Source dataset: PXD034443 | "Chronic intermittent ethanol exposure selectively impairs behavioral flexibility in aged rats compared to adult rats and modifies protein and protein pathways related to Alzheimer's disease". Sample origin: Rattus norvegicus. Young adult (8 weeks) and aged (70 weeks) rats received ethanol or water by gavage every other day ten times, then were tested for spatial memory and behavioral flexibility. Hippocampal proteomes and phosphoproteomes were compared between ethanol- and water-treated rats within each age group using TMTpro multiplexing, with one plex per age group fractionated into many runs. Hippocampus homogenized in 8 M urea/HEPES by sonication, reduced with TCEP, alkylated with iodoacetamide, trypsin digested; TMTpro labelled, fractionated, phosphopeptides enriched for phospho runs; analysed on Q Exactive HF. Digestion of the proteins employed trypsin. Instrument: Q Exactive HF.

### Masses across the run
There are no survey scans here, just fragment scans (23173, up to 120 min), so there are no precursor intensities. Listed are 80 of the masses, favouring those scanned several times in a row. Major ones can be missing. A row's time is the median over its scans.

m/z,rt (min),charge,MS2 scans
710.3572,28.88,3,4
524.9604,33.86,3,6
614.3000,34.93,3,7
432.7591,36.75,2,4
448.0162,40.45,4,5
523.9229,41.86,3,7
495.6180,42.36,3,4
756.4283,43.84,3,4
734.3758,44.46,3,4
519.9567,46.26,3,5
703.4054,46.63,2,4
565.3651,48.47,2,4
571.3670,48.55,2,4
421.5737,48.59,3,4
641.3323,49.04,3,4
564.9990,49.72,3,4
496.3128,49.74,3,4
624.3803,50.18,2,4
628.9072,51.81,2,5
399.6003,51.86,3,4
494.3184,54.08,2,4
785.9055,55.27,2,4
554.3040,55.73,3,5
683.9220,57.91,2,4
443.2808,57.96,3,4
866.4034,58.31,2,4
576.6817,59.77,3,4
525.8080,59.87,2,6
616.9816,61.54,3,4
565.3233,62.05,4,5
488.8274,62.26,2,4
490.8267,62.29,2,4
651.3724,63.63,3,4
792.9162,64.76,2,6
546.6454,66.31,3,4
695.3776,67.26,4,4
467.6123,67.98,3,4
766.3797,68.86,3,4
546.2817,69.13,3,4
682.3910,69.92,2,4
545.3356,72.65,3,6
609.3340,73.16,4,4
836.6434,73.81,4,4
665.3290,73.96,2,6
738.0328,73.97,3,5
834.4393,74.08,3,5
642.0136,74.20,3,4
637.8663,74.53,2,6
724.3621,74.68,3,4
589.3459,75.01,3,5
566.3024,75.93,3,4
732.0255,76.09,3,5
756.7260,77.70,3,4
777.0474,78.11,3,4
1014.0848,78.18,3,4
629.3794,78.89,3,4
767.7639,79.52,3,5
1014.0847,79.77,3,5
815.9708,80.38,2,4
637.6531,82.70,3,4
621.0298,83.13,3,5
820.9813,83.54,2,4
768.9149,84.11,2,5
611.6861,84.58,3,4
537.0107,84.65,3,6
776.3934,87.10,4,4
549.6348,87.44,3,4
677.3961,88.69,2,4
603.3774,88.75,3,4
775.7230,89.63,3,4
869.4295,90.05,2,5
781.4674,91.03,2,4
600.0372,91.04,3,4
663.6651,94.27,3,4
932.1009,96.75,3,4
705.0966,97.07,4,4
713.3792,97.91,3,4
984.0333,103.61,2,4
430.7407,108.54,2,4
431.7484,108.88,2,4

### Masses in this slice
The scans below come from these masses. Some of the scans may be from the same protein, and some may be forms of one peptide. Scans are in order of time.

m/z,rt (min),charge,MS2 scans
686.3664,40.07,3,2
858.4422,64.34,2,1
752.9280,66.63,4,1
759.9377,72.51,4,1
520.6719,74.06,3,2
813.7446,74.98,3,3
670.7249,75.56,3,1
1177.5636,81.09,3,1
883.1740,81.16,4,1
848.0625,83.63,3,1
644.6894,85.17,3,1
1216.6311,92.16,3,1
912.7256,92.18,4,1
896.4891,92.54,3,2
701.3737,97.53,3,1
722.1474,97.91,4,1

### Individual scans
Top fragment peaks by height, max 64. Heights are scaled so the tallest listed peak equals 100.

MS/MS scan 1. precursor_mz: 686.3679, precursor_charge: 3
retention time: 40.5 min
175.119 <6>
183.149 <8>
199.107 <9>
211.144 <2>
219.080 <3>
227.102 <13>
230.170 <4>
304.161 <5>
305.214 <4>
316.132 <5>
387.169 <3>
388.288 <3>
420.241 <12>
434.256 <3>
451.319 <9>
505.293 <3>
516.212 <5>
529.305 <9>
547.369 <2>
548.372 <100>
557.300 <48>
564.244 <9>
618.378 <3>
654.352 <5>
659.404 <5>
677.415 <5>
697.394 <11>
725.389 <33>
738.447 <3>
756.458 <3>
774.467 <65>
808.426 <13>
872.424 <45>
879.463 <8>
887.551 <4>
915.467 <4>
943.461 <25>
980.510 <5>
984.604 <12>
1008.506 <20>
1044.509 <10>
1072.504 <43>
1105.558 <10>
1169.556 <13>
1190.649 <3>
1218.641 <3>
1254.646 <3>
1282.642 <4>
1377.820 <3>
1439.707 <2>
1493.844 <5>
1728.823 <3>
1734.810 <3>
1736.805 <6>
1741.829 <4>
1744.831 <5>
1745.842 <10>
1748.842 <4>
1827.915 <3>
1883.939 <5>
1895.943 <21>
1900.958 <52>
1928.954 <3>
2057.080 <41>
Best match: [TMTpro]-DHPAM[Oxidation]AEPLPEPK[TMTpro] isolated at M+1
Assignment confidence: highly likely
From: Ras/Rap GTPase-activating protein SynGAP (Syngap1, Q9QUH6)
Ions assigned: 548.372 [y2] | 774.467 [y4] | 557.300 [b2] | 872.424 [b5] | 1072.504 [b7] | 725.389 [b4] | 943.461 [b6] | 1008.506 [b7-CH4SO] | 808.426 [b5-CH4SO] | 1169.556 [b8] | 227.102 [internal EP] | 420.241 [b1] | 984.604 [y6] | 697.394 [a4] | 1105.558 [b8-CH4SO] | 1044.509 [a7] | 199.107 [internal EP-CO] | 529.305 [a2] | 451.319 [y1] | 183.149 [internal PL-CO] | 879.463 [b6-CH4SO] | 654.352 [b3] | 659.404 [y3-H2O] | 677.415 [y3] | 516.212 [internal PAM[Oxidation]AE] | 316.132 [internal PAM[Oxidation]] | 887.551 [y5] | 1282.642 [b9] | 915.467 [a6] | 305.214 [whole tag] | 1218.641 [b9-CH4SO] | 219.080 [internal AM[Oxidation]] | 756.458 [y4-H2O] | 387.169 [internal PAM[Oxidation]A] | 1254.646 [a9] | 211.144 [internal PL]

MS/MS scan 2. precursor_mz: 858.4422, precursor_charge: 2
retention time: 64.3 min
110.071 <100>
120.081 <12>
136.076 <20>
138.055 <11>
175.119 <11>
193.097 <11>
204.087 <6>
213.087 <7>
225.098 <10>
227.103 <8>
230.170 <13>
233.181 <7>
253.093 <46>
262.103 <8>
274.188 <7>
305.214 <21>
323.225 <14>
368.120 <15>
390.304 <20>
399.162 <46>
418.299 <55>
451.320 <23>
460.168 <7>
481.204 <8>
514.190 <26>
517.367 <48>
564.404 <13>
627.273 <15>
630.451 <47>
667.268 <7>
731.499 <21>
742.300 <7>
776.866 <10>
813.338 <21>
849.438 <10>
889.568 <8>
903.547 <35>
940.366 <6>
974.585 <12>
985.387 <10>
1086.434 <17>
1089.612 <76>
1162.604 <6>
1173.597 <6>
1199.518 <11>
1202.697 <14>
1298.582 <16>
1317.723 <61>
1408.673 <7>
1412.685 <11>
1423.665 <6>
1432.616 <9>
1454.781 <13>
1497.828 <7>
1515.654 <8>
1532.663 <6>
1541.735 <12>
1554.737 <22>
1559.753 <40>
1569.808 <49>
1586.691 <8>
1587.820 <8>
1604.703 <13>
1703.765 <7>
Best match: [TMTpro]-IVITGDADIDHDQ
Assignment confidence: almost certain
From: Erythrocyte membrane protein band 4.1-like 3 (Epb41l3, A6KF70)
Ions assigned: 110.071 [Imm-H] | 1089.612 [b8] | 1317.723 [b10] | 418.299 [b1] | 1569.808 [b12] | 517.367 [b2] | 630.451 [b3] | 399.162 [y3] | 253.093 [internal DH] | 903.547 [b6] | 514.190 [y4] | 731.499 [b4] | 813.338 [y7] | 305.214 [whole tag] | 390.304 [a1] | 1086.434 [y10] | 1298.582 [y12] | 368.120 [internal DHD] | 627.273 [y5] | 1202.697 [b9] | 1454.781 [b11] | 974.585 [b7] | 1199.518 [y11] | 849.438 [precursor-H2O++] | 225.098 [internal DH-CO] | 985.387 [y9] | 481.204 [internal DIDH] | 262.103 [y2] | 742.300 [y6]

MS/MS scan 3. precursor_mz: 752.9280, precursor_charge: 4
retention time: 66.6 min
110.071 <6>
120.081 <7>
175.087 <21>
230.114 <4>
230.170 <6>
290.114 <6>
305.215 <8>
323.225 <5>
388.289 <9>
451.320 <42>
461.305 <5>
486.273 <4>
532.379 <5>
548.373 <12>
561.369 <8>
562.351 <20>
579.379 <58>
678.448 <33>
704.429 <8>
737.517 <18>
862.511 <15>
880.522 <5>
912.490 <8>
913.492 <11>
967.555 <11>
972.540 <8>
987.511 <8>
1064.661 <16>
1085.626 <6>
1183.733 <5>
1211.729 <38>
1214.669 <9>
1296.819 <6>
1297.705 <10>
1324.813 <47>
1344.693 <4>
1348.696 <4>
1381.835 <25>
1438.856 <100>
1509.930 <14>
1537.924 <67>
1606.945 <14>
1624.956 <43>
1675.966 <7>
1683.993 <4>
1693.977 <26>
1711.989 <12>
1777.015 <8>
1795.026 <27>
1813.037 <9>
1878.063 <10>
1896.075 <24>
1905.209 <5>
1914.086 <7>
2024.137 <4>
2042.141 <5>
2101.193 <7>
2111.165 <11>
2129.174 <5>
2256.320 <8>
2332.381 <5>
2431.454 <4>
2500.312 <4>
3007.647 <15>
Best match: [TMTpro]-K[TMTpro]PTEFIGGVSSTTQSW[Oxidation]VQK[TMTpro]
Assignment confidence: highly likely
From: Erythrocyte membrane protein band 4.1-like 3 (Epb41l3, A6KF70)
Ions assigned: 1438.856 [b8] | 1537.924 [b9] | 579.379 [y2] | 1324.813 [b6] | 1624.956 [b10] | 451.320 [y1] | 1211.729 [b5] | 678.448 [y3] | 1795.026 [b12-H2O] | 1693.977 [b11-H2O] | 1381.835 [b7] | 1896.075 [b13-H2O] | 562.351 [y2-NH3] | 737.517 [b1] | 1064.661 [b4] | 862.511 [y4-H2O] | 1606.945 [b10-H2O] | 1509.930 [a9] | 1711.989 [b11] | 2111.165 [b15-H2O] | 967.555 [y5] | 1297.705 [y8] | 1813.037 [b12] | 305.215 [whole tag] | 561.369 [y2-H2O] | 1914.086 [b13] | 2101.193 [a15] | 120.081 [Imm-F] | 1296.819 [a6] | 290.114 [internal SW[Oxidation]] | 2042.141 [b14] | 880.522 [y4] | 1183.733 [a5] | 2129.174 [b15] | 1683.993 [a11] | 230.114 [internal TQ] | 2024.137 [b14-H2O]

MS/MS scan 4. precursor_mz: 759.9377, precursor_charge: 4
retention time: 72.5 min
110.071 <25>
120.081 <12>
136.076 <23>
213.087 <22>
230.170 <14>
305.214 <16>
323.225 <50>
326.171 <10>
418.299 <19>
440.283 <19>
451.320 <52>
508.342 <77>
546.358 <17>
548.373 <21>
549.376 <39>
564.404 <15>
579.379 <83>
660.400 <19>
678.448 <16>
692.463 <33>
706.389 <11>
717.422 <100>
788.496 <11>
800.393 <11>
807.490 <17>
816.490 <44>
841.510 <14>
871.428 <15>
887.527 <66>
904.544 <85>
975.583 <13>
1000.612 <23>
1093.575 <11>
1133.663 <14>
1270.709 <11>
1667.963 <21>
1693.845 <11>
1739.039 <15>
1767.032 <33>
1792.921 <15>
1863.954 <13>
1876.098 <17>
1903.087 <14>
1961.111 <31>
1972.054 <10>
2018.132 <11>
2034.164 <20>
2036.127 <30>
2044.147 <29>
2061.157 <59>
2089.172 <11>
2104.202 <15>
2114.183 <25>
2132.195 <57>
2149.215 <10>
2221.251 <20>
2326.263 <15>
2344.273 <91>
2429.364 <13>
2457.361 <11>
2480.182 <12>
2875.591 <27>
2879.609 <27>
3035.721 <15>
Best match: no confident match

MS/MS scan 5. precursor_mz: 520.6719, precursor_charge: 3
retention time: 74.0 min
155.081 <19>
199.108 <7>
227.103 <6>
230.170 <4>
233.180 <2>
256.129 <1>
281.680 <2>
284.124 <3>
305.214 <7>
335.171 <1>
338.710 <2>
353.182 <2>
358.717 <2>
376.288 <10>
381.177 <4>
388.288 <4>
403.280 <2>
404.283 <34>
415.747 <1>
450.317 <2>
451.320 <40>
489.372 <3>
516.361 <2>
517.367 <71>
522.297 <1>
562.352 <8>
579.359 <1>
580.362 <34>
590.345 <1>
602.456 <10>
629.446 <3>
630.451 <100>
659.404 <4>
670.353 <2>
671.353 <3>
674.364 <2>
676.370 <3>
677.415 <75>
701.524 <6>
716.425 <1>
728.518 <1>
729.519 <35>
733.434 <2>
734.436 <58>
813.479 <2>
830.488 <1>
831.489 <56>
Best match: [TMTpro]-VLLVPGPEK[TMTpro]
Assignment confidence: almost certain
From: Synaptic vesicle membrane protein VAT-1 homolog (Vat1, Q3MIE4)
Ions assigned: 630.451 [b3] | 677.415 [y3] | 517.367 [b2] | 734.436 [y4] | 831.489 [y5] | 451.320 [y1] | 729.519 [b4] | 404.283 [b1] | 580.362 [y2] | 155.081 [internal PG] | 376.288 [a1] | 602.456 [a3] | 562.352 [y2-H2O] | 305.214 [whole tag] | 199.108 [internal PE-CO] | 701.524 [a4] | 227.103 [internal PE] | 659.404 [y3-H2O] | 381.177 [internal PGPE] | 284.124 [internal GPE] | 489.372 [a2] | 358.717 [y4-H2O++] | 813.479 [y5-H2O] | 281.680 [y2-H2O++] | 716.425 [y4-H2O]

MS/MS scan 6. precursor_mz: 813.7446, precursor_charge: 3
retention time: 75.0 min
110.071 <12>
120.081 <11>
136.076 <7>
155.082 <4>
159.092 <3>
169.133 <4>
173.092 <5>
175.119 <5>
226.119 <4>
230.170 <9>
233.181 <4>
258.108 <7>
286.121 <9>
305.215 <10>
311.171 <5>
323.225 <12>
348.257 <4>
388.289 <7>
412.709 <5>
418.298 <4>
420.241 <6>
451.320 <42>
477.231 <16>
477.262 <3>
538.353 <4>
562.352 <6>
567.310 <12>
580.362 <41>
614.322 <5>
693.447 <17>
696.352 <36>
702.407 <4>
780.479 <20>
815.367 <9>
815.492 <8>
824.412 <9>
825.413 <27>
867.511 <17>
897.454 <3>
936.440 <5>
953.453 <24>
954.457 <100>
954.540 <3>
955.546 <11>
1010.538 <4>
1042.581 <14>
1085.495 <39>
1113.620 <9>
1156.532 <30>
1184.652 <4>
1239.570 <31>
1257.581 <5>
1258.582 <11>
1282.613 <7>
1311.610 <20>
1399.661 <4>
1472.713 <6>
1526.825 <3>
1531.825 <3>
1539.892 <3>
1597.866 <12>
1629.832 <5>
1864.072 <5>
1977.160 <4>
Best match: no confident match

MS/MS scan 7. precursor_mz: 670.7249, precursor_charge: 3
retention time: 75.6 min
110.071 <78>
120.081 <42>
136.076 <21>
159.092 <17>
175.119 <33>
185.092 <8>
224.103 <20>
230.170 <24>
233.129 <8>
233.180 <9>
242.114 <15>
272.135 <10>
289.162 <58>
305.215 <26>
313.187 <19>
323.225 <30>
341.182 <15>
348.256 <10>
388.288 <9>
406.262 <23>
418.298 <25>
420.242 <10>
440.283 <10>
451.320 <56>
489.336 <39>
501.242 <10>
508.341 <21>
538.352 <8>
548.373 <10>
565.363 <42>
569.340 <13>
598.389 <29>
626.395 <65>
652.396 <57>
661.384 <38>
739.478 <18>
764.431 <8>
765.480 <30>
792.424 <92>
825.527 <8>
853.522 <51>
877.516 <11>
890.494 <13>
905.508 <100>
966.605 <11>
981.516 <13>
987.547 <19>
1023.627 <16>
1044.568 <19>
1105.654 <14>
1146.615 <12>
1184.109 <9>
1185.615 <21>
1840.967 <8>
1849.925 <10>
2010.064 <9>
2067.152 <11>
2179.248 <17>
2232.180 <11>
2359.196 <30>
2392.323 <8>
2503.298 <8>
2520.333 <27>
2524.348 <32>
Best match: [TMTpro]-LAHLNLGPYEFK[TMTpro]
Assignment confidence: almost certain
From: Spermatogenesis-associated protein 6 (Spata6, Q99MU5)
Ions assigned: 110.071 [Imm-H] | 626.395 [b3] | 451.320 [y1] | 853.522 [b5] | 120.081 [Imm-F] | 489.336 [b2] | 598.389 [y2] | 305.215 [whole tag] | 418.298 [b1] | 136.076 [Imm-Y] | 987.547 [y5] | 1044.568 [y6] | 739.478 [b4] | 1023.627 [b7] | 890.494 [y4] | 966.605 [b6] | 825.527 [a5]

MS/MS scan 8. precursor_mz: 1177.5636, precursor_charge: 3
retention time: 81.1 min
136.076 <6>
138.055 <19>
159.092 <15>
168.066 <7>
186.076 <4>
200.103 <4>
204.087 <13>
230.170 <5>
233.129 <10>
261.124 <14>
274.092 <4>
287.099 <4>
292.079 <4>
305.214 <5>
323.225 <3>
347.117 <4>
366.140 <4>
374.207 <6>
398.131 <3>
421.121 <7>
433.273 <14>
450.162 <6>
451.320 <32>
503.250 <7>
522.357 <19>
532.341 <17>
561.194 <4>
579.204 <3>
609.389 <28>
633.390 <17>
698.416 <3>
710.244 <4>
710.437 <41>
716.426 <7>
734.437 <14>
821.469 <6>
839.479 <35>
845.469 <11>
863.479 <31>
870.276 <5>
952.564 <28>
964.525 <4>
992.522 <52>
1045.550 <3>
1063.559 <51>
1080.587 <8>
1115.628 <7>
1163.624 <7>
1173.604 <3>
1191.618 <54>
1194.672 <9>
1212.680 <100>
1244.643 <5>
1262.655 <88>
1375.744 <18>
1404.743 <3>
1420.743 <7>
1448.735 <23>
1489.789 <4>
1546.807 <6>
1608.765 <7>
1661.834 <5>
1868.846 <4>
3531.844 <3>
Best match: [TMTpro]-QVTTEEAQAWC[Carbamidomethyl]MEN[Deamidated]GNYPYLETSAK[TMTpro] isolated at M+1
Assignment confidence: highly likely
From: small monomeric GTPase (Rab9b, D3ZP15)
Ions assigned: 1212.680 [y8] | 1262.655 [b9] | 1191.618 [b8] | 992.522 [b6] | 1063.559 [b7] | 710.437 [y4] | 839.479 [y5] | 451.320 [y1] | 863.479 [b5] | 609.389 [y3] | 952.564 [y6] | 1448.735 [b10] | 522.357 [y2] | 1375.744 [y9] | 633.390 [b3] | 532.341 [b2] | 159.092 [Imm-W] | 433.273 [b1] | 734.437 [b4] | 261.124 [internal YP] | 845.469 [b5-H2O] | 233.129 [internal YP-CO] | 1194.672 [y8-H2O] | 1115.628 [y7] | 1608.765 [b11] | 503.250 [internal PYLE] | 1163.624 [a8] | 1420.743 [a10] | 716.426 [b4-H2O] | 421.121 [internal C[Carbamidomethyl]ME] | 821.469 [y5-H2O] | 136.076 [Imm-Y] | 374.207 [internal PYL] | 450.162 [internal N[Deamidated]GNY] | 1546.807 [y11] | 1661.834 [y12] | 1244.643 [b9-H2O] | 305.214 [whole tag] | 347.117 [internal WC[Carbamidomethyl]] | 287.099 [internal N[Deamidated]GN] | 1489.789 [y10] | 1868.846 [b13] | 292.079 [internal C[Carbamidomethyl]M] | 964.525 [a6] | 200.103 [internal AQ] | 1173.604 [b8-H2O] | 1045.550 [b7-H2O]

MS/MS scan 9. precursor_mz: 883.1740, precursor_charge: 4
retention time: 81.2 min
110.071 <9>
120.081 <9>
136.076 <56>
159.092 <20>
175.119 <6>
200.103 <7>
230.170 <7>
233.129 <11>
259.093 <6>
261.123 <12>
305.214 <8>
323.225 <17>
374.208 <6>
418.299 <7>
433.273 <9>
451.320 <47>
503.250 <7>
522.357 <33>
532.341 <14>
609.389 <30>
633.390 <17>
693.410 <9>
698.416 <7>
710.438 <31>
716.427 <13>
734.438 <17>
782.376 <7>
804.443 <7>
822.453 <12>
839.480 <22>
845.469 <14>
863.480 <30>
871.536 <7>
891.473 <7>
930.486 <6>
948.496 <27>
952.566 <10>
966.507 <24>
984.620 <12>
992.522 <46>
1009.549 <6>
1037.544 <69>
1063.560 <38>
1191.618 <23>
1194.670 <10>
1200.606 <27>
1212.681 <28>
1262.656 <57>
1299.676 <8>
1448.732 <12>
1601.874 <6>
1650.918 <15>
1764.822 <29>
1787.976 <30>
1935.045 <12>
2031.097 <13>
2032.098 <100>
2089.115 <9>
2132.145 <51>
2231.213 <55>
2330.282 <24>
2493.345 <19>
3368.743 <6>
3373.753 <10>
Best match: [TMTpro]-QVTTEEAQAWC[Carbamidomethyl]MEN[Deamidated]GNYPYLETSAK[TMTpro]
Assignment confidence: more likely than not
Runners-up: [TMTpro]-QVTTEEAQAWC[Carbamidomethyl]MENGN[Deamidated]YPYLETSAK[TMTpro] (less likely)
From: small monomeric GTPase (Rab9b, D3ZP15)
Ions assigned (first sequence): 1262.656 [b9] | 136.076 [Imm-Y] | 451.320 [y1] | 992.522 [b6] | 1063.560 [b7] | 522.357 [y2] | 710.438 [y4] | 863.480 [b5] | 609.389 [y3] | 1212.681 [y8] | 1191.618 [b8] | 839.480 [y5] | 159.092 [Imm-W] | 633.390 [b3] | 734.438 [b4] | 532.341 [b2] | 845.469 [b5-H2O] | 716.427 [b4-H2O] | 1448.732 [b10] | 261.123 [internal YP] | 822.453 [y5-NH3] | 233.129 [internal YP-CO] | 952.566 [y6] | 1194.670 [y8-H2O] | 433.273 [b1] | 693.410 [y4-NH3] | 305.214 [whole tag] | 503.250 [internal PYLE] | 200.103 [internal AQ] | 374.208 [internal PYL] | 259.093 [internal EE]

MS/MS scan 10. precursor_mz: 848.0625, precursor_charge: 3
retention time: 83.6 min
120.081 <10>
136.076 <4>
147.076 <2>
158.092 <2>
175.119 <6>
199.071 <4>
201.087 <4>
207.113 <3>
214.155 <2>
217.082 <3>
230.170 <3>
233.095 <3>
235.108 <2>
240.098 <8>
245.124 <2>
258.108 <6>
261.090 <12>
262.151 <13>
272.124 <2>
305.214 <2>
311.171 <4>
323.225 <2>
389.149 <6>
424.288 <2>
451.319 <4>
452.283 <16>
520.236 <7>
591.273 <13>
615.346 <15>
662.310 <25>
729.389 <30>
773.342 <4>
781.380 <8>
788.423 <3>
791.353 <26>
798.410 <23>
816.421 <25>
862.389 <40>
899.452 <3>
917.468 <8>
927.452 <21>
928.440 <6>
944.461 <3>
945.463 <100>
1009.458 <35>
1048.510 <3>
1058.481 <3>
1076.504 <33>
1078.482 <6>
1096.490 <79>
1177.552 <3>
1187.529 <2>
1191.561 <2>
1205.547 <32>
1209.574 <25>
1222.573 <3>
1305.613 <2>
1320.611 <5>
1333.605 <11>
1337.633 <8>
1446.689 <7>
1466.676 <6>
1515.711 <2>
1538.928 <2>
Best match: [TMTpro]-FYNSEMEQLSFAEAAEESR
Assignment confidence: almost certain
From: Serpin family B member 9 (Serpinb9, A0A8I6A0T8)
Ions assigned: 945.463 [b5] | 1096.490 [y10] | 862.389 [y8] | 1009.458 [y9] | 1076.504 [b6] | 1205.547 [b7] | 729.389 [b3] | 791.353 [y7] | 816.421 [b4] | 662.310 [y6] | 1209.574 [y11] | 798.410 [b4-H2O] | 927.452 [b5-H2O] | 452.283 [b1] | 615.346 [b2] | 262.151 [y2] | 591.273 [y5] | 261.090 [internal EM] | 1333.605 [b8] | 120.081 [Imm-F] | 240.098 [internal EQ-H2O] | 917.468 [a5] | 1337.633 [y12] | 520.236 [y4] | 1446.689 [b9] | 928.440 [b5-NH3] | 175.119 [y1] | 258.108 [internal EQ] | 1078.482 [y10-H2O] | 1466.676 [y13] | 389.149 [internal MEQ] | 1320.611 [y12-NH3] | 136.076 [Imm-Y] | 773.342 [y7-H2O] | 199.071 [internal SE-H2O] | 201.087 [internal AE] | 1048.510 [a6] | 1177.552 [a7] | 207.113 [internal SF-CO] | 233.095 [internal EM-CO] | 788.423 [a4] | 217.082 [internal SE] | 272.124 [internal AEA] | 305.214 [whole tag] | 1191.561 [y11-H2O] | 1515.711 [b10-H2O] | 158.092 [y1-NH3] | 1187.529 [b7-H2O] | 424.288 [a1] | 1305.613 [a8] | 245.124 [y2-NH3] | 235.108 [internal SF]

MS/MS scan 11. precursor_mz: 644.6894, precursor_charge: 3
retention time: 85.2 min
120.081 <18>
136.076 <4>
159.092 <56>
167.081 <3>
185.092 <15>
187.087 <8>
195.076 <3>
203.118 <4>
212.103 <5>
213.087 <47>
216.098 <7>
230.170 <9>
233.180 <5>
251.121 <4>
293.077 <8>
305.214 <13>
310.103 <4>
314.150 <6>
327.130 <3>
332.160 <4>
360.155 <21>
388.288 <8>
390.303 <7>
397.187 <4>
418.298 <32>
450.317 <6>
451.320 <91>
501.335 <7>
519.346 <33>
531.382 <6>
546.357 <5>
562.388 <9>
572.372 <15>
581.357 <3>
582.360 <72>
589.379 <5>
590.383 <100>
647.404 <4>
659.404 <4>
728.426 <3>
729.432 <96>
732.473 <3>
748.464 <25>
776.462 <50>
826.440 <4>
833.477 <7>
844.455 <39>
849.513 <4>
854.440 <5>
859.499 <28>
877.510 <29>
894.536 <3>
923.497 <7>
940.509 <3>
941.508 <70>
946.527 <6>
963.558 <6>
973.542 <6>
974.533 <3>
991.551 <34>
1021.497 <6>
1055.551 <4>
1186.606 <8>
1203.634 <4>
Best match: [TMTpro]-LTAWTNPDFMK[TMTpro]
Assignment confidence: almost certain
From: Serpin family B member 9 (Serpinb9, A0A8I6A0T8)
Ions assigned: 590.383 [b3] | 729.432 [y3] | 451.320 [y1] | 582.360 [y2] | 941.508 [y5] | 159.092 [Imm-W] | 776.462 [b4] | 213.087 [internal PD] | 844.455 [y4] | 991.551 [b6] | 519.346 [b2] | 418.298 [b1] | 877.510 [b5] | 859.499 [b5-H2O] | 748.464 [a4] | 360.155 [internal PDF] | 120.081 [Imm-F] | 572.372 [b3-H2O] | 185.092 [internal PD-CO] | 305.214 [whole tag] | 562.388 [a3] | 1186.606 [b8-NH3] | 216.098 [internal TN] | 501.335 [b2-H2O] | 390.303 [a1] | 923.497 [y5-H2O] | 973.542 [b6-H2O] | 963.558 [a6] | 212.103 [internal NP] | 826.440 [y4-H2O] | 1055.551 [y6] | 849.513 [a5] | 1203.634 [b8] | 974.533 [b6-NH3] | 327.130 [internal NPD]

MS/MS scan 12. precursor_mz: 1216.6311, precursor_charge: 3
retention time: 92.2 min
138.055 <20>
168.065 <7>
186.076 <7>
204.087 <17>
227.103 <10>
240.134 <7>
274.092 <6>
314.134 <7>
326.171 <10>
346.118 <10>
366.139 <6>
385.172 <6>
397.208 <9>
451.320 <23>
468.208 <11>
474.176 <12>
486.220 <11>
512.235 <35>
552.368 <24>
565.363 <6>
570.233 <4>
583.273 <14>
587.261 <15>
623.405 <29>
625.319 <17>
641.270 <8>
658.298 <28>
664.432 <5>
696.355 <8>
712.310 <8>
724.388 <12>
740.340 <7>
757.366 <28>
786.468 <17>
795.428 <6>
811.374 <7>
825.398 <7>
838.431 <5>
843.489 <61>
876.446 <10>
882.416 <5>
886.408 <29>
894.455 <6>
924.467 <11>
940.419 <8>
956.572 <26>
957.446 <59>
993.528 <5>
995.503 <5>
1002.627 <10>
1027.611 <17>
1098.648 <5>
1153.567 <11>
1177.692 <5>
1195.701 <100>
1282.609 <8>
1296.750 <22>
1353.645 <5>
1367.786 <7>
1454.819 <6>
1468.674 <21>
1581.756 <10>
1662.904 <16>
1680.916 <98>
Best match: C[Carbamidomethyl]GQQLAVEAPVEADLVSTVPESATPAALGYATK[TMTpro]
Assignment confidence: almost certain
From: Amidophosphoribosyltransferase (Ppat, P35433)
Ions assigned: 1195.701 [y9] | 1680.916 [y14] | 843.489 [y5] | 957.446 [b9] | 512.235 [internal PVEAD] | 886.408 [b8] | 623.405 [y3] | 757.366 [b7] | 658.298 [b6] | 956.572 [y6] | 552.368 [y2] | 451.320 [y1] | 1296.750 [y10] | 1468.674 [b14] | 786.468 [y4] | 625.319 [internal PVEADL] | 1027.611 [y7] | 1662.904 [y14-H2O] | 587.261 [b5] | 583.273 [internal PESATP] | 474.176 [b4] | 1153.567 [b11] | 486.220 [internal PESAT] | 326.171 [internal PVE] | 1581.756 [b15] | 227.103 [internal PE] | 346.118 [b3] | 397.208 [internal VEAP] | 1282.609 [b12] | 641.270 [b6-NH3] | 940.419 [b9-NH3] | 740.340 [b7-NH3] | 314.134 [internal PES] | 1367.786 [y11] | 240.134 [internal PAA] | 1454.819 [y12] | 385.172 [internal PESA] | 1353.645 [b13] | 1098.648 [y8] | 1177.692 [y9-H2O] | 570.233 [b5-NH3]

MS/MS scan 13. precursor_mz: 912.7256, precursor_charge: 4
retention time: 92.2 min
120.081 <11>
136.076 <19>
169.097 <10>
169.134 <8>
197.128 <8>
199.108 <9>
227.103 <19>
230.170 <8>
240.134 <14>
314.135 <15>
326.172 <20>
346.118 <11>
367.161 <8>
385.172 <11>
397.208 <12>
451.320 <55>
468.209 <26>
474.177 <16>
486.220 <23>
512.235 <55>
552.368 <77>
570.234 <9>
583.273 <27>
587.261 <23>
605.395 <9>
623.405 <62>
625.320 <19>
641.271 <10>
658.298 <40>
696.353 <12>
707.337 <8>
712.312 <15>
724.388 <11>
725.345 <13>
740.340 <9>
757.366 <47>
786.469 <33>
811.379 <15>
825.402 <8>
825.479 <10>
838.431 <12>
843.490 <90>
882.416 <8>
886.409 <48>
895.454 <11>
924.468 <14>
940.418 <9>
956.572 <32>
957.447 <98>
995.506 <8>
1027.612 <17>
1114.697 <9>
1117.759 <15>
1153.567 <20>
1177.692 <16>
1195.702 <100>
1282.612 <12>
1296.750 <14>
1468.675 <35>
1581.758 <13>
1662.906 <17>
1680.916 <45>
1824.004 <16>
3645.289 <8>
The same neutral mass as scan 12, at another charge and at about the same time. Shared peaks include scan 12's y3, y4, y5, y6, y7, y9, y10 and y14.
Best match: C[Carbamidomethyl]GQQLAVEAPVEADLVSTVPESATPAALGYATK[TMTpro]
Assignment confidence: almost certain
From: Amidophosphoribosyltransferase (Ppat, P35433)
Ions assigned: 1195.702 [y9] | 957.447 [b9] | 843.490 [y5] | 552.368 [y2] | 623.405 [y3] | 451.320 [y1] | 512.235 [internal PVEAD] | 886.409 [b8] | 757.366 [b7] | 1680.916 [y14] | 658.298 [b6] | 1468.675 [b14] | 786.469 [y4] | 956.572 [y6] | 583.273 [internal PESATP] | 587.261 [b5] | 486.220 [internal PESAT] | 1153.567 [b11] | 326.172 [internal PVE] | 136.076 [Imm-Y] | 625.320 [internal PVEADL] | 227.103 [internal PE] | 1662.906 [y14-H2O] | 1027.612 [y7] | 1177.692 [y9-H2O] | 474.177 [b4] | 314.135 [internal PES] | 240.134 [internal PAA] | 1296.750 [y10] | 1581.758 [b15] | 397.208 [internal VEAP] | 1282.612 [b12] | 346.118 [b3] | 385.172 [internal PESA] | 169.097 [internal AP] | 641.271 [b6-NH3] | 825.479 [y5-H2O] | 940.418 [b9-NH3] | 605.395 [y3-H2O] | 570.234 [b5-NH3] | 740.340 [b7-NH3] | 199.108 [internal TP] | 169.134 [internal PV-CO] | 197.128 [internal PV]

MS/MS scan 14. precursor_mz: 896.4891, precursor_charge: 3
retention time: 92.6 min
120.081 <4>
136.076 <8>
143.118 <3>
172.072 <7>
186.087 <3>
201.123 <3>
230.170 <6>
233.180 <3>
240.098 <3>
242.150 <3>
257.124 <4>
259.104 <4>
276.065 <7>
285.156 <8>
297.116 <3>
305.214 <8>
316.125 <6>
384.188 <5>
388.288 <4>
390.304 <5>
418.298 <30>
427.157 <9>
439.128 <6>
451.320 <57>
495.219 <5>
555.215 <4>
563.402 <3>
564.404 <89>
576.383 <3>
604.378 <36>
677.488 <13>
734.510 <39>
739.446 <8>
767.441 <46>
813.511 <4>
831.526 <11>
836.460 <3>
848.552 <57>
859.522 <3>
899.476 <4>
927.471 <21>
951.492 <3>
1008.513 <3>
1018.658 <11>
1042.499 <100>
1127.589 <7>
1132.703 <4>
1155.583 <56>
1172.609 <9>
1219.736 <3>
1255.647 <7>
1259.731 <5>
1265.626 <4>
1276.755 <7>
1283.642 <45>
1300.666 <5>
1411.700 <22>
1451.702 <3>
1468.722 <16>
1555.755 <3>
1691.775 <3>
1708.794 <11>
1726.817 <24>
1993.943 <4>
Best match: [TMTpro]-LWYC[Carbamidomethyl]DLQQGSNGINGILK[TMTpro]
Assignment confidence: almost certain
From: Prolyl endopeptidase (Prep, O70196)
Ions assigned: 1042.499 [b5] | 564.404 [y2] | 451.320 [y1] | 848.552 [y5] | 1155.583 [b6] | 767.441 [b3] | 1283.642 [b7] | 734.510 [y4] | 604.378 [b2] | 418.298 [b1] | 1726.817 [b12] | 1411.700 [b8] | 927.471 [b4] | 1468.722 [b9] | 677.488 [y3] | 831.526 [y5-NH3] | 1708.794 [b12-H2O] | 1018.658 [y7] | 739.446 [a3] | 305.214 [whole tag] | 285.156 [internal NGI] | 136.076 [Imm-Y] | 276.065 [internal C[Carbamidomethyl]D] | 1127.589 [a6] | 1255.647 [a7] | 172.072 [internal NG] | 1276.755 [y10] | 316.125 [internal GSNG] | 439.128 [internal YC[Carbamidomethyl]D] | 390.304 [a1] | 1259.731 [y10-NH3] | 899.476 [a4] | 1132.703 [y8] | 259.104 [internal GSN] | 257.124 [internal QQ] | 1265.626 [b7-H2O] | 1993.943 [b15-NH3] | 576.383 [a2] | 1451.702 [b9-NH3] | 1555.755 [b10] | 242.150 [internal LQ] | 1219.736 [y9] | 186.087 [internal QG]

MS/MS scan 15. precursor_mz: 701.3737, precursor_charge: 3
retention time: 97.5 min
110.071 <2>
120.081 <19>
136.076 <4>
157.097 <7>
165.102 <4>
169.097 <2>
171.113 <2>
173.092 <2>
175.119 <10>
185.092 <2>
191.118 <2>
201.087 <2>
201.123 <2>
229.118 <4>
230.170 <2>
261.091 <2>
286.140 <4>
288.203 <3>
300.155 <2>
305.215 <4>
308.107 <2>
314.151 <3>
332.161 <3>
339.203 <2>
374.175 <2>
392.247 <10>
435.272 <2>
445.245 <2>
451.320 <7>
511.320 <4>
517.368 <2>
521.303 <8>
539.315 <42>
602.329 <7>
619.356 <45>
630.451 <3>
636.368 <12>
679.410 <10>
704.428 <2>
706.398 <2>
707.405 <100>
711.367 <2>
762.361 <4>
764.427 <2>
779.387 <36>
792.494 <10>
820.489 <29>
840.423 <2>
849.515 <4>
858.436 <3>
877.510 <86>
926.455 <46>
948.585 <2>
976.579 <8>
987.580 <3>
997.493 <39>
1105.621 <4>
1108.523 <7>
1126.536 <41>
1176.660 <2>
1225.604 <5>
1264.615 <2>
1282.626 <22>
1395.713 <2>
Best match: [TMTpro]-SFPAIGVEAFC[Carbamidomethyl]PSFLR
Assignment confidence: almost certain
From: receptor protein-tyrosine kinase (rCG_52766, A6IQI2)
Ions assigned: 707.405 [b4] | 877.510 [b6] | 926.455 [y7] | 619.356 [y5] | 539.315 [b2] | 1126.536 [y9] | 997.493 [y8] | 779.387 [y6] | 820.489 [b5] | 1282.626 [y11] | 120.081 [Imm-F] | 636.368 [b3] | 392.247 [b1] | 679.410 [a4] | 175.119 [y1] | 792.494 [a5] | 976.579 [b7] | 521.303 [b2-H2O] | 157.097 [internal GV] | 602.329 [y5-NH3] | 1108.523 [y9-H2O] | 1225.604 [y10] | 849.515 [a6] | 229.118 [internal VE] | 286.140 [internal GVE] | 762.361 [y6-NH3] | 1105.621 [b8] | 511.320 [a2] | 305.215 [whole tag] | 332.161 [internal PSF] | 288.203 [y2] | 314.151 [internal PSF-H2O] | 308.107 [internal FC[Carbamidomethyl]] | 201.123 [internal VE-CO] | 1395.713 [y12] | 201.087 [internal EA] | 169.097 [internal PA] | 435.272 [y3] | 948.585 [a7] | 300.155 [internal VEA] | 1176.660 [b9] | 445.245 [internal PSFL] | 1264.615 [y11-H2O] | 185.092 [internal PS] | 171.113 [internal IG] | 339.203 [internal PAIG] | 173.092 [internal EA-CO]

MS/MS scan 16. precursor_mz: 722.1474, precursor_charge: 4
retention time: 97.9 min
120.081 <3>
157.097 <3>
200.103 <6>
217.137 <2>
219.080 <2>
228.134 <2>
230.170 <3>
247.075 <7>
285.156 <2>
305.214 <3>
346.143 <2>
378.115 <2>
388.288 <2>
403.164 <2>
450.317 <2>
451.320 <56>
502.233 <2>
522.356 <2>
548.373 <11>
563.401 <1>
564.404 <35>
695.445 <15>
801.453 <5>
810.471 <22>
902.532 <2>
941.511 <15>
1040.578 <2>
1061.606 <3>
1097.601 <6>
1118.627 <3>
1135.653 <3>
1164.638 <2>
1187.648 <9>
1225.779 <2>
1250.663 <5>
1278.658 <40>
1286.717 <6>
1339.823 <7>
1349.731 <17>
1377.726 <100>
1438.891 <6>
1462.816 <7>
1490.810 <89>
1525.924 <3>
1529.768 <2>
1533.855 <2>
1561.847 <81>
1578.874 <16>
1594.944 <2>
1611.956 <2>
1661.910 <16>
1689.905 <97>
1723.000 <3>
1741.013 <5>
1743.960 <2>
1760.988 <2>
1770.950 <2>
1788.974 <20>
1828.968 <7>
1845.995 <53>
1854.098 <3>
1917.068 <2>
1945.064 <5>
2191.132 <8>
Best match: [TMTpro]-QRPDLFGC[Carbamidomethyl]VIAQVGVMDMLK[TMTpro]
Assignment confidence: almost certain
From: Prolyl endopeptidase (Prep, O70196)
Ions assigned: 1377.726 [b9] | 1689.905 [b12] | 1490.810 [b10] | 1561.847 [b11] | 451.320 [y1] | 1845.995 [b14] | 1278.658 [b8] | 564.404 [y2] | 810.471 [y4] | 1788.974 [b13] | 1349.731 [a9] | 1661.910 [a12] | 941.511 [y5] | 695.445 [y3] | 2191.132 [b17] | 1462.816 [a10] | 1828.968 [b14-NH3] | 247.075 [internal MD] | 200.103 [internal AQ] | 1097.601 [y7] | 1945.064 [b15] | 1250.663 [a8] | 801.453 [b4] | 1118.627 [b7] | 1061.606 [b6] | 157.097 [internal VG] | 305.214 [whole tag] | 120.081 [Imm-F] | 403.164 [internal GVMD] | 1760.988 [a13] | 219.080 [internal MD-CO] | 378.115 [internal MDM] | 285.156 [internal QVG] | 346.143 [internal VMD] | 1533.855 [a11] | 1917.068 [a15] | 1040.578 [y6] | 1770.950 [b13-H2O] | 228.134 [internal QV]

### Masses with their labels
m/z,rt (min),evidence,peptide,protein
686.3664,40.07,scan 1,[TMTpro]-DHPAM[Oxidation]AEPLPEPK[TMTpro] isolated at M+1,Syngap1
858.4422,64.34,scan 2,[TMTpro]-IVITGDADIDHDQ,Epb41l3
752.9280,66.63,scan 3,[TMTpro]-K[TMTpro]PTEFIGGVSSTTQSW[Oxidation]VQK[TMTpro],Epb41l3
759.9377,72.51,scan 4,unknown,-
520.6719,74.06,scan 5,[TMTpro]-VLLVPGPEK[TMTpro],Vat1
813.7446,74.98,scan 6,unknown,-
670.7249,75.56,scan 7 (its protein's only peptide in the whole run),[TMTpro]-LAHLNLGPYEFK[TMTpro],Spata6 (rests on one peptide)
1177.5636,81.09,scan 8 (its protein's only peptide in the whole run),[TMTpro]-QVTTEEAQAWC[Carbamidomethyl]MEN[Deamidated]GNYPYLETSAK[TMTpro] isolated at M+1,Rab9b (rests on one peptide)
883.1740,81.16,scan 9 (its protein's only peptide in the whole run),[TMTpro]-QVTTEEAQAWC[Carbamidomethyl]MEN[Deamidated]GNYPYLETSAK[TMTpro] (uncertain),Rab9b (rests on one peptide)
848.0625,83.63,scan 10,[TMTpro]-FYNSEMEQLSFAEAAEESR,Serpinb9
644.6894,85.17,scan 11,[TMTpro]-LTAWTNPDFMK[TMTpro],Serpinb9
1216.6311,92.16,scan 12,C[Carbamidomethyl]GQQLAVEAPVEADLVSTVPESATPAALGYATK[TMTpro],Ppat
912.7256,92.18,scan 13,C[Carbamidomethyl]GQQLAVEAPVEADLVSTVPESATPAALGYATK[TMTpro],Ppat
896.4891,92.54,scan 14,[TMTpro]-LWYC[Carbamidomethyl]DLQQGSNGINGILK[TMTpro],Prep
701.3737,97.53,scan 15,[TMTpro]-SFPAIGVEAFC[Carbamidomethyl]PSFLR,receptor protein-tyrosine kinase (A6IQI2)
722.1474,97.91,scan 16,[TMTpro]-QRPDLFGC[Carbamidomethyl]VIAQVGVMDMLK[TMTpro],Prep

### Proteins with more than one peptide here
- Scans 2 and 3: 2 peptides of Erythrocyte membrane protein band 4.1-like 3 (Epb41l3, A6KF70). These scans cover residues 823-841 and 1057-1069 of its 1105 residues.
- Scans 10 and 11: 2 peptides of Serpin family B member 9 (Serpinb9, A0A8I6A0T8). These scans cover residues 133-151 and 273-283 of its 396 residues.
- Scans 14 and 16: 2 peptides of Prolyl endopeptidase (Prep, O70196). These scans cover residues 261-278 and 566-585 of its 710 residues.